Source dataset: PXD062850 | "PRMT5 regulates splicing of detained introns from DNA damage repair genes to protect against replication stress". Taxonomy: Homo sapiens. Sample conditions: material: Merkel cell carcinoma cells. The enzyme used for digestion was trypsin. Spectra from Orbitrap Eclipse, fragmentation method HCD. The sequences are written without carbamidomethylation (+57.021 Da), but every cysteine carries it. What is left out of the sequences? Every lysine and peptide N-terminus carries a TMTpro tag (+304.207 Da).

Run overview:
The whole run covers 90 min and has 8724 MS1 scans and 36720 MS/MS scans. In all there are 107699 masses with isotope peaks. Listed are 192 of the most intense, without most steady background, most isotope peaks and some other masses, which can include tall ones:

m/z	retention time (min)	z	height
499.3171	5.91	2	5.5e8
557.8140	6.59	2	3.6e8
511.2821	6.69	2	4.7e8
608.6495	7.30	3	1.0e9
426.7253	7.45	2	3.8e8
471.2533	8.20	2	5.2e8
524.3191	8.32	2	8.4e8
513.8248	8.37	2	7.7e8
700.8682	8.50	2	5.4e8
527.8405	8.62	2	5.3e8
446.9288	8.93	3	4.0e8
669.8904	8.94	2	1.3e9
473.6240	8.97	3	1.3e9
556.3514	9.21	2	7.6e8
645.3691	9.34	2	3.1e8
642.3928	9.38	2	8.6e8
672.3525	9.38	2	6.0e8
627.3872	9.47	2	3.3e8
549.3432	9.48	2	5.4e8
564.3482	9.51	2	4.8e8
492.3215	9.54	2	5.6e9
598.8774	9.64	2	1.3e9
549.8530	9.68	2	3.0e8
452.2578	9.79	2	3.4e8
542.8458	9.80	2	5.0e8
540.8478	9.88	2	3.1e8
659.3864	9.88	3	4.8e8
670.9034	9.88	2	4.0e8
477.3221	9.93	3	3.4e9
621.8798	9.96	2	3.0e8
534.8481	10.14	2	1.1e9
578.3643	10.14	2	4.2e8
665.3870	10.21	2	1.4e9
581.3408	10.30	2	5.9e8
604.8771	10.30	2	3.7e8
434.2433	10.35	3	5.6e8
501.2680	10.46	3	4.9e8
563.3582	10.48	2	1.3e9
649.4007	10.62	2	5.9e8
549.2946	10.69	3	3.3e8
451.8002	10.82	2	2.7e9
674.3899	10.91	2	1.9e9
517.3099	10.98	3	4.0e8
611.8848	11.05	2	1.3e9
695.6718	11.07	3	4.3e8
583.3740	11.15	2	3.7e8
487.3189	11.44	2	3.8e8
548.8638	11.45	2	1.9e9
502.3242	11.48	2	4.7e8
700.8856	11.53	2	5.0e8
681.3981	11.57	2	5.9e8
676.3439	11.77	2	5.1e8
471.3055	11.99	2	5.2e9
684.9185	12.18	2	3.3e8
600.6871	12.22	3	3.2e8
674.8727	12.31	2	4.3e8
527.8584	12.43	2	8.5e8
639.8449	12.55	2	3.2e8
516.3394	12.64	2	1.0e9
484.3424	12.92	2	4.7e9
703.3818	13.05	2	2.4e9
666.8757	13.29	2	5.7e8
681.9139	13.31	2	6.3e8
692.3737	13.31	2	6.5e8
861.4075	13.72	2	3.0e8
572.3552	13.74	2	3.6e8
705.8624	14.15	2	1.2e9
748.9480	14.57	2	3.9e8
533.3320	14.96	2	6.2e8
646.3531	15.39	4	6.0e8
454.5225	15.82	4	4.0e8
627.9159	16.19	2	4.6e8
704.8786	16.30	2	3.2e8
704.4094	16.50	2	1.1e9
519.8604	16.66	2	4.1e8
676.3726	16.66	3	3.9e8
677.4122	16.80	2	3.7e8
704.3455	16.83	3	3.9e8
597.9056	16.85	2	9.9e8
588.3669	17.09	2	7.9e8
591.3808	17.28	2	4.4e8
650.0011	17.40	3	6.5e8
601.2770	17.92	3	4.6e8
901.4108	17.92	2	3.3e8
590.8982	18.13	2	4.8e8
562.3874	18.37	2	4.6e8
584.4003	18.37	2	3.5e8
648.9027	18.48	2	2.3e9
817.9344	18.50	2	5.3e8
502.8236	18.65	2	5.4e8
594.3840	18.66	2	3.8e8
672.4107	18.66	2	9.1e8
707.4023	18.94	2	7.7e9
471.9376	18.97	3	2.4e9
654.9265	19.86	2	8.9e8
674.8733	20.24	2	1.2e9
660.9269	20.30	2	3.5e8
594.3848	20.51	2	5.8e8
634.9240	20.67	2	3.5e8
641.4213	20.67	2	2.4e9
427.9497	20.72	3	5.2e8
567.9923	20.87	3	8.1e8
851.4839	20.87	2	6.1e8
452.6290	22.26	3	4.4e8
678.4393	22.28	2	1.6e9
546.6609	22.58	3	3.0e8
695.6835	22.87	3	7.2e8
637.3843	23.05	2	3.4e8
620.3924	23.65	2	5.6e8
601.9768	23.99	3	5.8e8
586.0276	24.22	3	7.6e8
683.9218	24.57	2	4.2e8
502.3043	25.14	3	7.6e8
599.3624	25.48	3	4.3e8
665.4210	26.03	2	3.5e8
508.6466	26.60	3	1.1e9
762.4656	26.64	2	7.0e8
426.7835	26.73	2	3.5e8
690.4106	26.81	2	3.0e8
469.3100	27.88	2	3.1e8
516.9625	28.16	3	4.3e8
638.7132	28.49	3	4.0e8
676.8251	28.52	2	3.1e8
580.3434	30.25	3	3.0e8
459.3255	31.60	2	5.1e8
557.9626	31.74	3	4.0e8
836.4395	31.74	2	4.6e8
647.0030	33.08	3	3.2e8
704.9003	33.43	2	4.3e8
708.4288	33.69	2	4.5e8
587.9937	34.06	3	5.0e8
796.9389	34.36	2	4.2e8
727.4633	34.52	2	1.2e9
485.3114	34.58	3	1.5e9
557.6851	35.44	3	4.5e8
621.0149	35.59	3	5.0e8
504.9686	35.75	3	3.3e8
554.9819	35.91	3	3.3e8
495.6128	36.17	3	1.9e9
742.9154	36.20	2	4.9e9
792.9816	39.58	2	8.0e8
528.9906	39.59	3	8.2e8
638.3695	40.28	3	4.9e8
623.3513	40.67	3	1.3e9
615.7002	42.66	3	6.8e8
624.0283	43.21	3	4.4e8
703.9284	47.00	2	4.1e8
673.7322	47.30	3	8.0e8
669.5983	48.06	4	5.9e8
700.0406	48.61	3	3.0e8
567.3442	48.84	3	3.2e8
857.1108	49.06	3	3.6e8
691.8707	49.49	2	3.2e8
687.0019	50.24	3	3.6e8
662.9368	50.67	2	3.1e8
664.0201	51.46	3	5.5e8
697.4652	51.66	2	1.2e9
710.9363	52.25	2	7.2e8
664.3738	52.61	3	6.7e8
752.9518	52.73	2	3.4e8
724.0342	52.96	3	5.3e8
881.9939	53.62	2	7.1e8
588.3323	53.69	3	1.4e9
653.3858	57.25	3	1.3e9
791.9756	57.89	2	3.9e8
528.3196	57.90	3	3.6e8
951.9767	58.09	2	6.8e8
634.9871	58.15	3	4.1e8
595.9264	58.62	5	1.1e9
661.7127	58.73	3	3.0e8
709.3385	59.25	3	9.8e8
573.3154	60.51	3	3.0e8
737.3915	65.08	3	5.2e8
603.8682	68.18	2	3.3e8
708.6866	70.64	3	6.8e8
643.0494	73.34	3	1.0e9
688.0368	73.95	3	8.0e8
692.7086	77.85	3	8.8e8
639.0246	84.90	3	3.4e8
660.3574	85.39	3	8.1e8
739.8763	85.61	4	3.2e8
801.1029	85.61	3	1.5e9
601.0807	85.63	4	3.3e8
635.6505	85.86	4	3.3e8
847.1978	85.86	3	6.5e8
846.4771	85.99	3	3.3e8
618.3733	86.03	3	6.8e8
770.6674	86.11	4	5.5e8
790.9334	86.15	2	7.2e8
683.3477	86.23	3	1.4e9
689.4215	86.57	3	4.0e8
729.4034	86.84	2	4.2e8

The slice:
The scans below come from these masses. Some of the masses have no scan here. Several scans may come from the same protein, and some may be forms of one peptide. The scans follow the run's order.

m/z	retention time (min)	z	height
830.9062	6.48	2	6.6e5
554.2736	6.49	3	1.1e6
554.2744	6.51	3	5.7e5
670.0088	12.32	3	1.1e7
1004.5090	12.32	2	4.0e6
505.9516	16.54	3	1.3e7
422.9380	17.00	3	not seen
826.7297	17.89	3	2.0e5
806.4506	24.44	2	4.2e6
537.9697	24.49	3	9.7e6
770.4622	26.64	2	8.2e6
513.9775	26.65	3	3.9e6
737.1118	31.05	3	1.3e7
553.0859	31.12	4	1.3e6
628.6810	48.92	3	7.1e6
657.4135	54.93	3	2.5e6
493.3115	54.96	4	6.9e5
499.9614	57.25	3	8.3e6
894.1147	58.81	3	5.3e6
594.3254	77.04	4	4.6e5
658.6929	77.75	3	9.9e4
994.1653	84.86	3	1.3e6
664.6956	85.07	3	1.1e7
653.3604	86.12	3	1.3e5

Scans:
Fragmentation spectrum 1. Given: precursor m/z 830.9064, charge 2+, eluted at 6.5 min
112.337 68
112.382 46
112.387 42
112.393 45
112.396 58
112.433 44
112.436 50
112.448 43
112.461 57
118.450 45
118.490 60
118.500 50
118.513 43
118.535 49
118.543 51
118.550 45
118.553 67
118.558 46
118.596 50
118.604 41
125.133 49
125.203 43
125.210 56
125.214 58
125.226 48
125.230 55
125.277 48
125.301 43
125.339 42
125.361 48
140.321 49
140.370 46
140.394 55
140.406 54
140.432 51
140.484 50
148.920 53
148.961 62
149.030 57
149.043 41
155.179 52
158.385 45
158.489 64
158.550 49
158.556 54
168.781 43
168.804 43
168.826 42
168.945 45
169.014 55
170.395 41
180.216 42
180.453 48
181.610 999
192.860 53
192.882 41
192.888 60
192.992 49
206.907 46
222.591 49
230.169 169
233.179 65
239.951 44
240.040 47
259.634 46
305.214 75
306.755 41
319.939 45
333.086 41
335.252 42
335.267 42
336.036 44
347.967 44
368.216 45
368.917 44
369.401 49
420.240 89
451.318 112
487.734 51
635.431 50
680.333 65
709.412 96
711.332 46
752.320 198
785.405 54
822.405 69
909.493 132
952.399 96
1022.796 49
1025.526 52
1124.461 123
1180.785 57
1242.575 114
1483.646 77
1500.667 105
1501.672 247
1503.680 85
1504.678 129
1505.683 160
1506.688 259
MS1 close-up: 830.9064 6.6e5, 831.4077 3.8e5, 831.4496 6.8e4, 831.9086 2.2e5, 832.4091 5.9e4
Shortlist:
1) DCGDAEGNSK: 90%
Matched peaks: 305.21 tag ion, 420.24 b1+, 451.32 y1+, 709.41 y4+, 752.32 b4+, 909.49 y6+, 952.40 b6+

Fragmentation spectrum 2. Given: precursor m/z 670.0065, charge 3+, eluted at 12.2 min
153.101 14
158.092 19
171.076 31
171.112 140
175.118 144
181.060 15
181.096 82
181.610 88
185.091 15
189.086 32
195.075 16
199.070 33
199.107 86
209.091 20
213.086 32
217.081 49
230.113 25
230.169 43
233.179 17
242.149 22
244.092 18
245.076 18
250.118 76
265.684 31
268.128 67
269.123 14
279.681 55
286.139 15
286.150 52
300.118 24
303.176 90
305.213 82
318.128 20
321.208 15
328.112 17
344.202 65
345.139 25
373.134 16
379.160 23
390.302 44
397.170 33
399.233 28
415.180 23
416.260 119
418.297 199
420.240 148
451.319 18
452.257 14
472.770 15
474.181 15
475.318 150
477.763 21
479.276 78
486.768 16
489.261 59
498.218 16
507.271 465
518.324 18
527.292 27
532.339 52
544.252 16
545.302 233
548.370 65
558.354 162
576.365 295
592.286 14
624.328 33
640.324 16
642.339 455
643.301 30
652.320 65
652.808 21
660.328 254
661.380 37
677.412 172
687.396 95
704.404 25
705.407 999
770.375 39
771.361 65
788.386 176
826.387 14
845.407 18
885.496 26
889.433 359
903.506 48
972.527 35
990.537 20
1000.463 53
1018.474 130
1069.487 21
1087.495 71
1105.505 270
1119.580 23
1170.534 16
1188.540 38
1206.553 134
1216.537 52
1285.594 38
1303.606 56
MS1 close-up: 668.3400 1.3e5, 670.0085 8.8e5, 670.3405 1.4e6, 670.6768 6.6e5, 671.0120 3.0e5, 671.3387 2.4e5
Shortlist:
1) LGTEPTSETQDELQR: 99%
Matched peaks: 158.09 y1-NH3+, 171.08 int(TS-H2O), 171.11 int(PT-CO), 175.12 y1+, 181.10 int(PT-H2O), 189.09 int(TS), 199.07 int(SE-H2O), 199.11 int(PT), 217.08 int(SE), 230.11 int(TQ), 242.15 int(LQ), 244.09 int(QD), 245.08 int(DE), 268.13 int(PTS-H2O), 286.14 int(PTS), 286.15 y2-NH3+, 300.12 int(TSE-H2O), 303.18 y2+, 305.21 tag ion, 318.13 int(TSE), 345.14 int(TQD), 373.13 int(QDE), 390.30 a1+, 399.23 y3-NH3+, 415.18 int(EPTS), 416.26 y3+, 418.30 b1+, 474.18 int(ETQD), 475.32 b2+, 527.29 y4-H2O+, 544.25 y9-H2O++, 545.30 y4+, 548.37 a3+, 558.35 b3-H2O+, 576.37 b3+, 643.30 y5-NH3+, 660.33 y5+, 677.41 a4+, 687.40 b4-H2O+, 705.41 b4+, 770.38 y6-H2O+, 771.36 y6-NH3+, 788.39 y6+, 885.50 b6-H2O+, 889.43 y7+, 903.51 b6+, 972.53 b7-H2O+, 990.54 b7+, 1000.46 y8-H2O+, 1018.47 y8+, 1087.50 y9-H2O+, 1105.51 y9+, 1119.58 b8+, 1188.54 y10-H2O+, 1206.55 y10+, 1285.59 y11-H2O+, 1303.61 y11+

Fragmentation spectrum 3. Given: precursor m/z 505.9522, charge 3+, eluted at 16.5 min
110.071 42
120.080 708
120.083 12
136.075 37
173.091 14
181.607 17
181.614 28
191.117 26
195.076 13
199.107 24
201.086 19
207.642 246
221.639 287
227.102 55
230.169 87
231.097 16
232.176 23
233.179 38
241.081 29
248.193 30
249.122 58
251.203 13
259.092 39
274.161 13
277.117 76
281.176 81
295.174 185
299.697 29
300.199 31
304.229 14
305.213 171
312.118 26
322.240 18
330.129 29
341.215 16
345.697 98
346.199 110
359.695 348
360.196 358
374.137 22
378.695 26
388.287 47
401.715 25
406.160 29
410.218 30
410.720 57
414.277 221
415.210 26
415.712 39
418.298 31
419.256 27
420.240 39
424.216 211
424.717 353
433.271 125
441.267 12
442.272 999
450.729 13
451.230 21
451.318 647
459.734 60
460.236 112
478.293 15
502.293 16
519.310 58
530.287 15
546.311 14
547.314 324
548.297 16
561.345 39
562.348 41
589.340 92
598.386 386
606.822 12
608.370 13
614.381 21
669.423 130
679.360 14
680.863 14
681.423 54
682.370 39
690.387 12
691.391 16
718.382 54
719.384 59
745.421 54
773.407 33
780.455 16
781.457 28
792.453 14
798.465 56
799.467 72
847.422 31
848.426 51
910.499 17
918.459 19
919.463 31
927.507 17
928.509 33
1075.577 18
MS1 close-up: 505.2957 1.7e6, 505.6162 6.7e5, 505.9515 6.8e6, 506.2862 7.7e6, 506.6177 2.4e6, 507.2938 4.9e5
Shortlist:
1) HFEEAFK: 99%
Matched peaks: 110.07 immonium H, 120.08 immonium F, 173.09 int(EA-CO), 201.09 int(EA), 221.64 b1++, 231.10 int(EE-CO), 241.08 int(EE-H2O), 249.12 int(FE-CO), 259.09 int(EE), 277.12 int(FE), 295.17 b2++, 299.70 y2++, 305.21 tag ion, 312.12 int(EEA-H2O), 330.13 int(EEA), 359.70 b3++, 406.16 int(FEE), 414.28 a1+, 415.21 b4-H2O++, 424.22 b4++, 442.27 b1+, 450.73 b5-H2O++, 451.32 y1+, 459.73 b5++, 561.35 a2+, 589.34 b2+, 598.39 y2+, 669.42 y3+, 690.39 a3+, 718.38 b3+, 780.46 y4-H2O+, 798.47 y4+, 847.42 b4+, 918.46 b5+, 927.51 y5+

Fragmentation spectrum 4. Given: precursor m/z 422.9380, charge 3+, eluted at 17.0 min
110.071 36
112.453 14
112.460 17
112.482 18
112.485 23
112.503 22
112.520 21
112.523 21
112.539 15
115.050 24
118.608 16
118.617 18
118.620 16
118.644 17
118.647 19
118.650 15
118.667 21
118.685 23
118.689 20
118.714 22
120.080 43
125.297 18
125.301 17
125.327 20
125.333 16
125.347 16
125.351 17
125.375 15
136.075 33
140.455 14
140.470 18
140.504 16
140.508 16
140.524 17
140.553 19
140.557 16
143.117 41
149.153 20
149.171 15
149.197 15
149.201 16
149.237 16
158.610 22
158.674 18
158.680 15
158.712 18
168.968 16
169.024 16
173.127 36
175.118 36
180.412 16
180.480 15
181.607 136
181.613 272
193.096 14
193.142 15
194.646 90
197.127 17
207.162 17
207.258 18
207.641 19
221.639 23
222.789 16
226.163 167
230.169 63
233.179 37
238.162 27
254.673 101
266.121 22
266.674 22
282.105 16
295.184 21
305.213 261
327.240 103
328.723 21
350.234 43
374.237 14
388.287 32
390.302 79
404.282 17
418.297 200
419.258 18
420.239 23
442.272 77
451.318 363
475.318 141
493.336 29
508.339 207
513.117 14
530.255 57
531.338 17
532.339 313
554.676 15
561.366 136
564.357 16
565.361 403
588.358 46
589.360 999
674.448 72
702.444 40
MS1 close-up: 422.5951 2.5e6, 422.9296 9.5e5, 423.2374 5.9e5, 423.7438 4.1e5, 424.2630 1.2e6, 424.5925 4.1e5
Shortlist:
1) LGGGLGGK: 99%
Matched peaks: 115.05 int(GG), 226.16 y1++, 254.67 y2++, 305.21 tag ion, 390.30 a1+, 418.30 b1+, 451.32 y1+, 475.32 b2+, 508.34 y2+, 532.34 b3+, 561.37 a4+, 565.36 y3+, 589.36 b4+, 674.45 a5+, 702.44 b5+

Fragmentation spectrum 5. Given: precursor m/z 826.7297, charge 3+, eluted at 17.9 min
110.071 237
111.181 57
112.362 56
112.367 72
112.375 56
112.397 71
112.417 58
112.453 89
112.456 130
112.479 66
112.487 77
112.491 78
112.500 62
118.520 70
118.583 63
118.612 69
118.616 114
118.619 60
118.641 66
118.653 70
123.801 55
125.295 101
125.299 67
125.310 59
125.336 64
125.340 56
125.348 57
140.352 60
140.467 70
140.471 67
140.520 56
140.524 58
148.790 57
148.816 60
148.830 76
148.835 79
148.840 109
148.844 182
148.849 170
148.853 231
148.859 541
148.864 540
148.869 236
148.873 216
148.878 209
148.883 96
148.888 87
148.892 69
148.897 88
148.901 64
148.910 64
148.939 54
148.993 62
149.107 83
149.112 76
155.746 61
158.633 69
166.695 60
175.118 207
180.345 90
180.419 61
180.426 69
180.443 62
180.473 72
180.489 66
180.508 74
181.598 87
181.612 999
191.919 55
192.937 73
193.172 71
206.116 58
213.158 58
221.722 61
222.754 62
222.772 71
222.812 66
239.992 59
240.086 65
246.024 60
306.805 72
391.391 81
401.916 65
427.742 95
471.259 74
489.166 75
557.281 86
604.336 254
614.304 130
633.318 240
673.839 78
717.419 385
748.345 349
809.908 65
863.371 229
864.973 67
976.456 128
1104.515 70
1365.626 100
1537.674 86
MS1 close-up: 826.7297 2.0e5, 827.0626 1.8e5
Shortlist:
1) ANNLHSGDNFQLN(+0.98)DSEIER: 99%
Matched peaks: 110.07 immonium H, 175.12 y1+, 427.74 b5++, 471.26 b6++, 557.28 b8++, 604.34 b3+, 614.30 b9++, 633.32 y5+, 717.42 b4+, 748.35 y6+, 863.37 y7+, 976.46 y8+, 1104.52 y9+, 1365.63 y11+, 1537.67 y13+

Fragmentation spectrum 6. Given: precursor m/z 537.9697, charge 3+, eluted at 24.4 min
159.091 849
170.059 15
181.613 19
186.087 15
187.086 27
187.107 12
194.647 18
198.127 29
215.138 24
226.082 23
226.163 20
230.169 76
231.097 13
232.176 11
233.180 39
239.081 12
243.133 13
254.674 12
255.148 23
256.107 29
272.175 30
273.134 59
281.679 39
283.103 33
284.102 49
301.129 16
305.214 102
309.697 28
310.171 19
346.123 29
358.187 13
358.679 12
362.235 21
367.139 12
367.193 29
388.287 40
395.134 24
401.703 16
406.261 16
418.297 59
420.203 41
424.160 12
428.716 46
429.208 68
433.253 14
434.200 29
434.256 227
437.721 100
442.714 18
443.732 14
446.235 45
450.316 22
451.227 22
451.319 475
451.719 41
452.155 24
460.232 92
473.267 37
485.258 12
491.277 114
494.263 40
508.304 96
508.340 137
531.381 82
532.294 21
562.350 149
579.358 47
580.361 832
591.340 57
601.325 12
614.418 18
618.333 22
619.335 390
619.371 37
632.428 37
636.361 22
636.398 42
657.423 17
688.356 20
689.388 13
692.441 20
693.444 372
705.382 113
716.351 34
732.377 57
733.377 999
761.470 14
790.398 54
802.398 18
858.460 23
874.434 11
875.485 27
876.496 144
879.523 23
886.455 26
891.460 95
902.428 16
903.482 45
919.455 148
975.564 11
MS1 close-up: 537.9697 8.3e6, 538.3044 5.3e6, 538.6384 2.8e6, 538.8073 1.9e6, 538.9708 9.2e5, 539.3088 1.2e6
Shortlist:
1) EGQNWLEK: 99%
Matched peaks: 159.09 immonium W, 186.09 int(GQ), 215.14 int(LE-CO), 226.16 y1++, 243.13 int(LE), 273.13 int(NW-CO), 281.68 y2-H2O++, 301.13 int(NW), 305.21 tag ion, 406.26 a1+, 429.21 int(WLE), 434.26 b1+, 451.32 y1+, 473.27 b2-H2O+, 491.28 b2+, 532.29 precursor-NH3+++, 562.35 y2-H2O+, 580.36 y2+, 591.34 a3+, 601.33 b3-H2O+, 619.34 b3+, 693.44 y3+, 705.38 a4+, 716.35 b4-NH3+, 733.38 b4+, 879.52 y4+, 891.46 a5+, 902.43 b5-NH3+, 919.46 b5+, 975.56 y5-H2O+
Looks chimeric with: LITEDVQGK (3+, m/z 537.66): 508.34 y2+, 531.38 b2+, 632.43 b3+, 636.40 y3+, 761.47 b4+, 876.50 b5+

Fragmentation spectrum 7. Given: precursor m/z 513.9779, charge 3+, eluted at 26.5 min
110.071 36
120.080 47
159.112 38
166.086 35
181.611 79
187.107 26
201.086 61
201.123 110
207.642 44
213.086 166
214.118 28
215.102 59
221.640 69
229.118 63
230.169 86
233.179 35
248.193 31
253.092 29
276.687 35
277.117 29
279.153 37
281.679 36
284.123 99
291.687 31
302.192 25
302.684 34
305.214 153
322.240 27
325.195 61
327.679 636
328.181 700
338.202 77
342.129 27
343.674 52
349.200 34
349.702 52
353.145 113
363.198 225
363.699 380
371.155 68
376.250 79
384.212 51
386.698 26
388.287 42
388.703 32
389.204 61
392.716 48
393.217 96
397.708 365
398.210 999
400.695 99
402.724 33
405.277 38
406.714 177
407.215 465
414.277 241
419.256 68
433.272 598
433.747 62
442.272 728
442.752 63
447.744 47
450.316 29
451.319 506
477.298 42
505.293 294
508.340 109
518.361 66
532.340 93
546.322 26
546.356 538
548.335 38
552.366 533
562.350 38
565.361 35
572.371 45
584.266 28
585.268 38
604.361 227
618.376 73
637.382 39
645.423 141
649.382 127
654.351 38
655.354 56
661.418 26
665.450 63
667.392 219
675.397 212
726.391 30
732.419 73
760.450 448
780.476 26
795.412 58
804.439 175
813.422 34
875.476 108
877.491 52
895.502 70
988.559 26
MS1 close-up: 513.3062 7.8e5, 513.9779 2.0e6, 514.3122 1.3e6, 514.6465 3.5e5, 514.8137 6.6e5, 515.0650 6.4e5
Shortlist:
1) AEVAEALTK: 98%
Matched peaks: 276.69 y2++, 305.21 tag ion, 376.25 b1+, 433.27 y5++, 451.32 y1+, 477.30 a2+, 505.29 b2+, 552.37 y2+, 604.36 b3+, 665.45 y3+, 675.40 b4+, 804.44 b5+, 875.48 b6+, 988.56 b7+
Looks chimeric with: QIVDLDTK (3+, m/z 513.98): 546.36 b2+, 645.42 b3+, 667.39 y3+, 760.45 b4+, 780.48 y4+, 895.50 y5+

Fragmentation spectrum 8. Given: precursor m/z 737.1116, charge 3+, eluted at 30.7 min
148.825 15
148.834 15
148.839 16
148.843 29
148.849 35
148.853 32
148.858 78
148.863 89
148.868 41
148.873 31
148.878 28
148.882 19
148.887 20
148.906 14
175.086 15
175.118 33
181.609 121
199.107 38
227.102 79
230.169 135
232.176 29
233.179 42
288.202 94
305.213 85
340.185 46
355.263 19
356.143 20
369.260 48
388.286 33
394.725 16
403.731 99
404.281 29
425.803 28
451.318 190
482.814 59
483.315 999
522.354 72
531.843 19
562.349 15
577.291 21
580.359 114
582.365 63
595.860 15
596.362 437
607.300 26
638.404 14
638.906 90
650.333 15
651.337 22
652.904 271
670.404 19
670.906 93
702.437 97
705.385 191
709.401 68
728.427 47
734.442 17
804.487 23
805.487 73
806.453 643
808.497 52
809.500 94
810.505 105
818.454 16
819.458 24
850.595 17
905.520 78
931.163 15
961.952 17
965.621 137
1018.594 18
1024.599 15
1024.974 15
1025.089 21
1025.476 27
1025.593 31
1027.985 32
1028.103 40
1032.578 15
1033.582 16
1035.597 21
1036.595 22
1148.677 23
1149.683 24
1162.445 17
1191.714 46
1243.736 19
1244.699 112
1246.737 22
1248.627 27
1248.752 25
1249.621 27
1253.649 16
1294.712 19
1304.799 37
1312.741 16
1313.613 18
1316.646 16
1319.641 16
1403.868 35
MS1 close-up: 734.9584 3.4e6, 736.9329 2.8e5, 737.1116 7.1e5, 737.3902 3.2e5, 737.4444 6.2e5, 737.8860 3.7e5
Shortlist:
1) KLDPEIVPEEK: 99%
Matched peaks: 199.11 int(PE-CO), 227.10 int(PE), 305.21 tag ion, 340.19 int(PEI), 356.14 int(PEE), 369.26 b1++, 394.73 y4-H2O++, 403.73 y4++, 425.80 b2++, 451.32 y1+, 483.32 b3++, 531.84 b4++, 562.35 y2-H2O+, 580.36 y2+, 596.36 b5++, 652.90 b6++, 702.44 b7++, 709.40 y3+, 806.45 y4+, 850.60 b2+, 905.52 y5+, 965.62 b3+, 1191.71 b5+, 1244.70 y8+, 1304.80 b6+, 1403.87 b7+

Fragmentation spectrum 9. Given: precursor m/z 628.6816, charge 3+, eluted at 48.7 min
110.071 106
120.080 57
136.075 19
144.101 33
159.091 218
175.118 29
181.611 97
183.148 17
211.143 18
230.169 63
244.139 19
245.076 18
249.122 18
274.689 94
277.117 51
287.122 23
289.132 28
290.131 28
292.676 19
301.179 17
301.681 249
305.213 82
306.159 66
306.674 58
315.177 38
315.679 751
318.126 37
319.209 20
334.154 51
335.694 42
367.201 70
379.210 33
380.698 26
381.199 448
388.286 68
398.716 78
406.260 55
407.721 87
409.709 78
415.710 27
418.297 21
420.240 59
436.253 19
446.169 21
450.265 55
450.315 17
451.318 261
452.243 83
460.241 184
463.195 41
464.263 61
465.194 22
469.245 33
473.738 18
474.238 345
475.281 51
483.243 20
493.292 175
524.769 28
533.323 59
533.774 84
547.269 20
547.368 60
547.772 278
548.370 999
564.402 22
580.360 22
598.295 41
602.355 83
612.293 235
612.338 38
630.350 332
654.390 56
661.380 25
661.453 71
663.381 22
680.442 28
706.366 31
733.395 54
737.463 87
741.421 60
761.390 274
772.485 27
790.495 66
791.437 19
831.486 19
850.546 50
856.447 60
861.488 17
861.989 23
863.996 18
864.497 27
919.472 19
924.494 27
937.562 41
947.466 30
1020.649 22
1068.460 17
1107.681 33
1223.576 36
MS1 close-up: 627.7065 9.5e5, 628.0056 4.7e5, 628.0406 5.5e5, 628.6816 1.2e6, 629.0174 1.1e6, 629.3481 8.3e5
Shortlist:
1) TSHMWFEIPK: 99%
Matched peaks: 110.07 immonium H, 120.08 immonium F, 159.09 immonium W, 183.15 int(IP-CO), 211.14 int(IP), 249.12 int(FE-CO), 274.69 y2++, 277.12 int(FE), 290.13 int(MW-CO), 305.21 tag ion, 306.16 int(WF-CO), 306.67 b3-H2O++, 315.68 b3++, 318.13 int(MW), 334.15 int(WF), 381.20 b4++, 406.26 b1+, 451.32 y1+, 463.20 int(WFE), 465.19 int(MWF), 474.24 b5++, 475.28 b2-H2O+, 493.29 b2+, 547.77 b6++, 548.37 y2+, 602.36 a3+, 612.29 b7++, 612.34 b3-H2O+, 630.35 b3+, 661.45 y3+, 733.40 a4+, 761.39 b4+, 772.49 y4-H2O+, 790.50 y4+, 919.47 a5+, 937.56 y5+, 947.47 b5+, 1223.58 b7+

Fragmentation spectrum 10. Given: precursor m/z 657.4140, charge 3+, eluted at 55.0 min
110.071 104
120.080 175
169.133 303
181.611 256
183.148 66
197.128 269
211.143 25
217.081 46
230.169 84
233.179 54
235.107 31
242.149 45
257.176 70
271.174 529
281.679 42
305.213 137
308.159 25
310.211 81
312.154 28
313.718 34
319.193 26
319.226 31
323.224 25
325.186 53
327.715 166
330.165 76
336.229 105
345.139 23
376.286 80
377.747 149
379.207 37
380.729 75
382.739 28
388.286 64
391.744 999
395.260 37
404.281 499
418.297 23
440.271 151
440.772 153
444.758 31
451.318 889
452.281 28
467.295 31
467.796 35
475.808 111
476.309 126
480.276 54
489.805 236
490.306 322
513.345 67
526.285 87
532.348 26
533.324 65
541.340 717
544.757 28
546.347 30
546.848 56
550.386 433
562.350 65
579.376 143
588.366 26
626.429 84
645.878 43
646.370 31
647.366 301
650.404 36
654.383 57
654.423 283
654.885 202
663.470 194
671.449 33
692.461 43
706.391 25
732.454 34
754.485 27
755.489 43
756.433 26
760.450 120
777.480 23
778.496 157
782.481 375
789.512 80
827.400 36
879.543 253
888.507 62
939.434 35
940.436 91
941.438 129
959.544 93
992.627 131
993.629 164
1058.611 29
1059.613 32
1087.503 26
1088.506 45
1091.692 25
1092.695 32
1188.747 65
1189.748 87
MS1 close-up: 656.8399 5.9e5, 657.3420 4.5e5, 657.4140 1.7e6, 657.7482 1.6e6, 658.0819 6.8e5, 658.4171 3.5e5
Shortlist:
1) VHIQPVITDLVK: 99%
Matched peaks: 110.07 immonium H, 169.13 int(PV-CO), 197.13 int(PV), 217.08 int(TD), 242.15 int(IQ), 271.17 b2++, 305.21 tag ion, 310.21 int(PVI), 312.15 int(ITD-H2O), 325.19 int(QPV), 327.72 b3++, 330.17 int(ITD), 376.29 a1+, 379.21 int(HIQ), 382.74 b4-H2O++, 391.74 b4++, 404.28 b1+, 440.27 b5++, 440.77 b5++ iso1, 451.32 y1+, 489.81 b6++, 513.35 a2+, 526.29 int(PVITD), 541.34 b2+, 546.35 b7++, 550.39 y2+, 626.43 a3+, 654.38 b9++, 654.42 b3+, 663.47 y3+, 754.49 a4+, 778.50 y4+, 782.48 b4+, 992.63 y6+, 1091.69 b7+, 1092.70 b7+ iso1, 1188.75 y8+, 1189.75 y8+ iso1
Looks chimeric with: VENLQAVQTDFSSDPLQK (4+, m/z 657.61): 533.32 b2+, 579.38 y2+, 647.37 b3+, 692.46 y3+, 760.45 b4+, 789.51 y4+, 888.51 b5+, 959.54 b6+, 1058.61 b7+

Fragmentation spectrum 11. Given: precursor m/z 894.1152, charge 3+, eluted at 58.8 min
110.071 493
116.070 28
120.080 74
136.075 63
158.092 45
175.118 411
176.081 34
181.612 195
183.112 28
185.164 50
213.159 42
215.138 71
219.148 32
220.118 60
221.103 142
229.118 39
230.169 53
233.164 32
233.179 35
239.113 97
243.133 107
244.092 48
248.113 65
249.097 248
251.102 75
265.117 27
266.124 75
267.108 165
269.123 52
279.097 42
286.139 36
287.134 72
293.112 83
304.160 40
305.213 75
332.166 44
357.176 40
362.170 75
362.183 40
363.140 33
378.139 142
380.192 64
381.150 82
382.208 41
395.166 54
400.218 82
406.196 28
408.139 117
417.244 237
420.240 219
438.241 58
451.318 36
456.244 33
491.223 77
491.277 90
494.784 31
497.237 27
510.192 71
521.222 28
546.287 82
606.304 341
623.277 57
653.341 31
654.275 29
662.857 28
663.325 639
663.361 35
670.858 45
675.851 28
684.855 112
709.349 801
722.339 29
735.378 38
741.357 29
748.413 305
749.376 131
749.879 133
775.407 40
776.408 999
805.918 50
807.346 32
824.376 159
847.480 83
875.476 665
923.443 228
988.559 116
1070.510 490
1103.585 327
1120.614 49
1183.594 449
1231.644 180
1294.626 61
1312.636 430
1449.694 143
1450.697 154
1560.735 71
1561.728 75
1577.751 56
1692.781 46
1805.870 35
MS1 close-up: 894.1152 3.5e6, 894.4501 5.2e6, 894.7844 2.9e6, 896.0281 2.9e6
Shortlist:
1) DADGLVIDQHEIFVDYELER: 99%
Matched peaks: 110.07 immonium H, 120.08 immonium F, 136.08 immonium Y, 158.09 y1-NH3+, 175.12 y1+, 185.16 int(LV-CO), 213.16 int(LV), 215.14 int(EI-CO), 229.12 int(ID), 239.11 int(HE-CO), 243.13 int(EI), 244.09 int(DQ), 249.10 int(HE-H2O), 251.10 int(DY-CO), 265.12 int(YE-CO), 266.12 int(QH), 267.11 int(HE), 279.10 int(DY), 286.14 int(DGL), 287.13 y2-NH3+, 293.11 int(YE), 304.16 y2+, 305.21 tag ion, 357.18 int(IDQ), 362.17 int(FVD), 362.18 int(HEI-H2O), 380.19 int(HEI), 381.15 int(DQH), 395.17 int(QHE), 400.22 y3-NH3+, 406.20 int(YEL), 408.14 int(DYE), 417.24 y3+, 420.24 b1+, 456.24 int(VIDQ), 491.28 b2+, 510.19 int(DQHE), 521.22 int(DYEL), 546.29 y4+, 606.30 b3+, 663.33 b4+, 675.85 b10-H2O++, 684.86 b10++, 709.35 y5+, 748.41 a5+, 749.38 b11++, 749.88 b11++ iso1, 776.41 b5+, 805.92 b12++, 807.35 y6-NH3+, 824.38 y6+, 847.48 a6+, 875.48 b6+, 923.44 y7+, 988.56 b7+, 1070.51 y8+, 1103.59 b8+, 1183.59 y9+, 1231.64 b9+, 1294.63 y10-H2O+, 1312.64 y10+, 1449.69 y11+, 1450.70 y11+ iso1, 1560.74 y12-NH3+, 1561.73 y12-NH3+ iso1, 1577.75 y12+, 1692.78 y13+, 1805.87 y14+

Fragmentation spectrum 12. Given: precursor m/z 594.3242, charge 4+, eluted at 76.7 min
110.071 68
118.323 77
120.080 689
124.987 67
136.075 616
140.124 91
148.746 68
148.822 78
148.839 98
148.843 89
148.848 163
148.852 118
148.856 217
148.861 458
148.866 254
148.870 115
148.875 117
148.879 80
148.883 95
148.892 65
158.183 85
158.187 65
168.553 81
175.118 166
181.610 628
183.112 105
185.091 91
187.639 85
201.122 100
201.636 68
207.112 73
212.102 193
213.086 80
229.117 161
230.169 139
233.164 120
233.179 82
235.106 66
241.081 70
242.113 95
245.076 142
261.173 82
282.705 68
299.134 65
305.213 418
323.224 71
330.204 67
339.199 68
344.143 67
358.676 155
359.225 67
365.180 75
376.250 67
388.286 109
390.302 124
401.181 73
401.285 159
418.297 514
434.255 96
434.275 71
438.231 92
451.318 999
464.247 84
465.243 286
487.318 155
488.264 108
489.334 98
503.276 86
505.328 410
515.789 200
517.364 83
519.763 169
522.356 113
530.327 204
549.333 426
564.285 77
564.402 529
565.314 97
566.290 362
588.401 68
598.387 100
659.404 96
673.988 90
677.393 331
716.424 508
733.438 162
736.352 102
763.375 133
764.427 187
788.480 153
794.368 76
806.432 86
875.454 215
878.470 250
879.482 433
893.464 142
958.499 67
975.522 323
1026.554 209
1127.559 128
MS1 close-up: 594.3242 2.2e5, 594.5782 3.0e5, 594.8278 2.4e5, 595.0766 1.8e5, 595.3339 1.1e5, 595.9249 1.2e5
Shortlist:
1) LSPGGYFIGTTPNSFELIR selected as M+1: 99%
Matched peaks: 120.08 immonium F, 136.08 immonium Y, 175.12 y1+, 212.10 int(PGG), 242.11 int(SPG), 299.13 int(PNS), 305.21 tag ion, 339.20 y5++, 390.30 a1+, 401.29 y3+, 418.30 b1+, 487.32 b2-H2O+, 488.26 y8++, 505.33 b2+, 530.33 y4+, 659.40 b4+, 677.39 y5+, 716.42 b5+, 764.43 y6+, 878.47 y7+, 879.48 b6+, 958.50 y8-NH3+, 975.52 y8+, 1026.55 b7+

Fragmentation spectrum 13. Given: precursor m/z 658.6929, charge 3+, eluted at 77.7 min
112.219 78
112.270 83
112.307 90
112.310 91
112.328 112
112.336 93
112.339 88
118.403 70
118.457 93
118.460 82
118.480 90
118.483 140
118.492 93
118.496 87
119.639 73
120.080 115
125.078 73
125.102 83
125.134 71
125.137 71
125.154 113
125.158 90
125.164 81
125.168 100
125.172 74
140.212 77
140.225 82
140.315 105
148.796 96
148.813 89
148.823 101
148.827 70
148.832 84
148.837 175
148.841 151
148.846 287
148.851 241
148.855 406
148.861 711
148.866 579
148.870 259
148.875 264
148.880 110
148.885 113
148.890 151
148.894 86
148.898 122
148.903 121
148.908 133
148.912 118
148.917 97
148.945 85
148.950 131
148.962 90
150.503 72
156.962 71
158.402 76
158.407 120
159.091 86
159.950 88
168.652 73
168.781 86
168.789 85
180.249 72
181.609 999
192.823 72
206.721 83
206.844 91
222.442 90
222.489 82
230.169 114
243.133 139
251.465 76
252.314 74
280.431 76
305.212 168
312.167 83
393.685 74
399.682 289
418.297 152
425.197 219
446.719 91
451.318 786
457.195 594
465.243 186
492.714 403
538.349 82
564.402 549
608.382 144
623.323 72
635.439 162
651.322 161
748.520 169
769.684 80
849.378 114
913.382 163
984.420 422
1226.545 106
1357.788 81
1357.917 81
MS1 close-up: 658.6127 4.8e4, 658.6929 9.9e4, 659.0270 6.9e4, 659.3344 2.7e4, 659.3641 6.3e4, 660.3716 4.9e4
Shortlist:
1) CWM(+15.99)DALELALK: 99%
Matched peaks: 159.09 immonium W, 305.21 tag ion, 451.32 y1+, 465.24 b1+, 564.40 y2+, 623.32 a2+, 635.44 y3+, 651.32 b2+, 748.52 y4+, 913.38 b4+, 984.42 b5+, 1226.55 b7+

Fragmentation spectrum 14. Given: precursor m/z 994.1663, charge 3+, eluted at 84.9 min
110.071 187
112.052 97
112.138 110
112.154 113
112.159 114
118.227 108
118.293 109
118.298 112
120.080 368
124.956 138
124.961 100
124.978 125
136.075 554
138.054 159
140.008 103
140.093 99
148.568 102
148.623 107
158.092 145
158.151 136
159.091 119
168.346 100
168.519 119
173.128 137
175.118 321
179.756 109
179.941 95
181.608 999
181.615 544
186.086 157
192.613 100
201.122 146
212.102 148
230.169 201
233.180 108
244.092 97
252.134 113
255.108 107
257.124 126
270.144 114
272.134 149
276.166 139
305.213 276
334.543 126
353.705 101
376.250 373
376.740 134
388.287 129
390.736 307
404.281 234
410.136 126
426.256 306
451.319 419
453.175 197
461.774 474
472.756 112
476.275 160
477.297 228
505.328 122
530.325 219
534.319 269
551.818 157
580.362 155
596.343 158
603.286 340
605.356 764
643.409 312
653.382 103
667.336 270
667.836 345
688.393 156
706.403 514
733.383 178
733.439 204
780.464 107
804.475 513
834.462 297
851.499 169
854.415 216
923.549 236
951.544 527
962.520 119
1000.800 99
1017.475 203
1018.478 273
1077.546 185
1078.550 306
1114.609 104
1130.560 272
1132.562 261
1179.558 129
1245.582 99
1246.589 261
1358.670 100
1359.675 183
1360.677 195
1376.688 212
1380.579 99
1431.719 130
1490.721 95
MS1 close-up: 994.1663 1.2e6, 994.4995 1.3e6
Shortlist:
1) VTIDAFYMDAYEVSNTEFEK: 99%
Matched peaks: 120.08 immonium F, 136.08 immonium Y, 305.21 tag ion, 404.28 b1+, 451.32 y1+, 505.33 b2+, 580.36 y2+, 733.44 b4+, 804.48 b5+, 923.55 a6+, 951.54 b6+, 1114.61 b7+, 1360.68 b9+, 1431.72 b10+

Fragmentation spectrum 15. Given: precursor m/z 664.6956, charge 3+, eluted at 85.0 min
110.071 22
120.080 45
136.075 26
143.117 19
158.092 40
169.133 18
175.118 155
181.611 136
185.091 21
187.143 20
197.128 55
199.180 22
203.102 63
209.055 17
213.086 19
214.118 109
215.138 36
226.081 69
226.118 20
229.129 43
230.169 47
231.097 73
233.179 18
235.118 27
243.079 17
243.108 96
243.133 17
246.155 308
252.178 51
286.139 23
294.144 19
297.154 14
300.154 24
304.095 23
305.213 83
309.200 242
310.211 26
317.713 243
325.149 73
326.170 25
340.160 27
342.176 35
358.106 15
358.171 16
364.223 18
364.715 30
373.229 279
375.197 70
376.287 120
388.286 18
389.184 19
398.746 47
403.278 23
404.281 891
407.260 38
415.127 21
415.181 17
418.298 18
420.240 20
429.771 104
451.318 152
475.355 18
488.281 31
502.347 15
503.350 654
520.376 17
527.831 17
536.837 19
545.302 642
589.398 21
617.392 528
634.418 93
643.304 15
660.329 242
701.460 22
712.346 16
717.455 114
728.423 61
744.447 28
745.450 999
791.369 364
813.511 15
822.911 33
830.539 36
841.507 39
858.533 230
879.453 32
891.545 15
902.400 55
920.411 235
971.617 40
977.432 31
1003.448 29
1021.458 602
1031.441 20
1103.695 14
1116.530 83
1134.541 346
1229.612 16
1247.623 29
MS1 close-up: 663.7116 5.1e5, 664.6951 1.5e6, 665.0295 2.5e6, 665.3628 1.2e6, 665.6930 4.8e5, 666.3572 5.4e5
Shortlist:
1) VVNQLLTEMDGLEAR: 99%
Matched peaks: 158.09 y1-NH3+, 175.12 y1+, 187.14 int(LT-CO), 197.13 int(LT-H2O), 203.10 int(TE-CO), 213.09 int(TE-H2O), 214.12 int(VN), 215.14 int(LT), 229.13 y2-NH3+, 231.10 int(TE), 243.11 int(NQ), 243.13 int(LE), 246.16 y2+, 286.14 int(DGL), 300.15 int(GLE), 304.10 int(MDG), 305.21 tag ion, 342.18 int(VNQ), 358.17 y3-NH3+, 375.20 y3+, 376.29 a1+, 404.28 b1+, 415.18 int(DGLE), 475.36 a2+, 488.28 y4+, 503.35 b2+, 545.30 y5+, 589.40 a3+, 617.39 b3+, 643.30 y6-NH3+, 660.33 y6+, 717.46 a4+, 728.42 b4-NH3+, 745.45 b4+, 791.37 y7+, 830.54 a5+, 841.51 b5-NH3+, 858.53 b5+, 902.40 y8-H2O+, 920.41 y8+, 971.62 b6+, 1003.45 y9-H2O+, 1021.46 y9+, 1116.53 y10-H2O+, 1134.54 y10+, 1229.61 y11-H2O+, 1247.62 y11+

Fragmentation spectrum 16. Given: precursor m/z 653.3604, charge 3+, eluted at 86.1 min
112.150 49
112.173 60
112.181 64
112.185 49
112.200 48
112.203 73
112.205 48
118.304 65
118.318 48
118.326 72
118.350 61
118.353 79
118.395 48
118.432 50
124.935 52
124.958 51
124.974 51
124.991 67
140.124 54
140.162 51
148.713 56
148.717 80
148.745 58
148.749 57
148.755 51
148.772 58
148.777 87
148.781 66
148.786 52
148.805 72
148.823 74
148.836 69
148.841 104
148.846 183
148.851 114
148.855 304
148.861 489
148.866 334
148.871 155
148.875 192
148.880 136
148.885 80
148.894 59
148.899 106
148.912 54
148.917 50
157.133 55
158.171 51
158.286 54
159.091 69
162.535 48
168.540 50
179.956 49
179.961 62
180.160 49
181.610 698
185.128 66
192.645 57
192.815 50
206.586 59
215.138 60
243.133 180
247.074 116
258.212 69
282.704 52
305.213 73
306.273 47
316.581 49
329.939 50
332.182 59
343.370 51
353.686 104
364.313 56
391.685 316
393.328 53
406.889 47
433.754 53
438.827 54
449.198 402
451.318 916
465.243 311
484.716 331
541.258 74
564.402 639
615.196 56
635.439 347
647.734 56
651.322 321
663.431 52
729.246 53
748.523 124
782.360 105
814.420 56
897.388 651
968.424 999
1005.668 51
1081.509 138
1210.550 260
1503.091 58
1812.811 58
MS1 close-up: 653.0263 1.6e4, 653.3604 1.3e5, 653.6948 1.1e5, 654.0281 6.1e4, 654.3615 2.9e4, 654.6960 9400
Against scan 13, this peptide measures about 16.00 Da lighter. Recurring here: that scan's b1+, b2+, y1+, y2+, y3+ and y4+. Shifted by that mass: that scan's b4+ to 897.39, b5+ to 968.42, b7+ to 1210.55.
Shortlist:
1) CWMDALELALK: 99%
Matched peaks: 159.09 immonium W, 282.70 y2++, 305.21 tag ion, 451.32 y1+, 465.24 b1+, 564.40 y2+, 635.44 y3+, 651.32 b2+, 748.52 y4+, 782.36 b3+, 897.39 b4+, 968.42 b5+, 1081.51 b6+, 1210.55 b7+

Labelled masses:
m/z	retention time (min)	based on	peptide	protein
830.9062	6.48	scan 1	DCGDAEGNSK	RNMT
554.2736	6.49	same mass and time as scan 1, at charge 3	DCGDAEGNSK	RNMT
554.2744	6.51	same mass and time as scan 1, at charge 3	DCGDAEGNSK	RNMT
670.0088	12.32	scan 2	LGTEPTSETQDELQR	NVL
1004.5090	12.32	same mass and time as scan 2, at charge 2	LGTEPTSETQDELQR	NVL
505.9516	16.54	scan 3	HFEEAFK	NVL
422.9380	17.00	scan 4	LGGGLGGK	SNRNP35
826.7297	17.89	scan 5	ANNLHSGDNFQLN(+0.98)DSEIER	OSBPL8
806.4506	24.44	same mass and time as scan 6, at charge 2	EGQNWLEK	SEC11C
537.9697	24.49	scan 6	EGQNWLEK	SEC11C
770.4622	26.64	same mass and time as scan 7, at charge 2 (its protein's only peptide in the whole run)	AEVAEALTK	CROCC (or a close relative) (rests on one peptide)
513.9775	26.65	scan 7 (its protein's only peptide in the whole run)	AEVAEALTK	CROCC (or a close relative) (rests on one peptide)
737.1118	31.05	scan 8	KLDPEIVPEEK	RNMT
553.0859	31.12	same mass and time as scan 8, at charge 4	KLDPEIVPEEK	RNMT
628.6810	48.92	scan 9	TSHMWFEIPK	SHPK
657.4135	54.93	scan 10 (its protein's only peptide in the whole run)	VHIQPVITDLVK	HEMK2 (rests on one peptide)
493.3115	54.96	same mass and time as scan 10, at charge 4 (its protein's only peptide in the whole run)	VHIQPVITDLVK	HEMK2 (rests on one peptide)
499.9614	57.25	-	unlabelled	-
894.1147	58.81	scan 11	DADGLVIDQHEIFVDYELER	SNRNP35
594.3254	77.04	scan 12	LSPGGYFIGTTPNSFELIR selected as M+1	RNMT
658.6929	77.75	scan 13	CWM(+15.99)DALELALK	OSBPL8
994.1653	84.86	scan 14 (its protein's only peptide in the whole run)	VTIDAFYMDAYEVSNTEFEK	SUMF1 (rests on one peptide)
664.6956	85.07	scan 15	VVNQLLTEMDGLEAR	NVL
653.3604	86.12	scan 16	CWMDALELALK	OSBPL8

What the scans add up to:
- Scans 1, 8 and 12: 3 peptides of mRNA cap guanine-N(7) methyltransferase (RNMT, O43148). These scans cover residues 83-103 and 308-326 of its 476 residues.
- Scans 2, 3 and 15: 3 peptides of Nuclear valosin-containing protein-like (NVL, O15381). These scans cover residues 516-530, 701-715 and 827-833 of its 856 residues.
- Scans 4 and 11: 2 peptides of U11/U12 small nuclear ribonucleoprotein 35 kDa protein (SNRNP35, Q16560). These scans cover residues 111-130 and 140-147 of its 246 residues.
- Scans 5, 13 and 16: 2 peptides of Oxysterol-binding protein-related protein 8 (OSBPL8, Q9BZF1). These scans cover residues 255-265 and 300-318 of its 889 residues.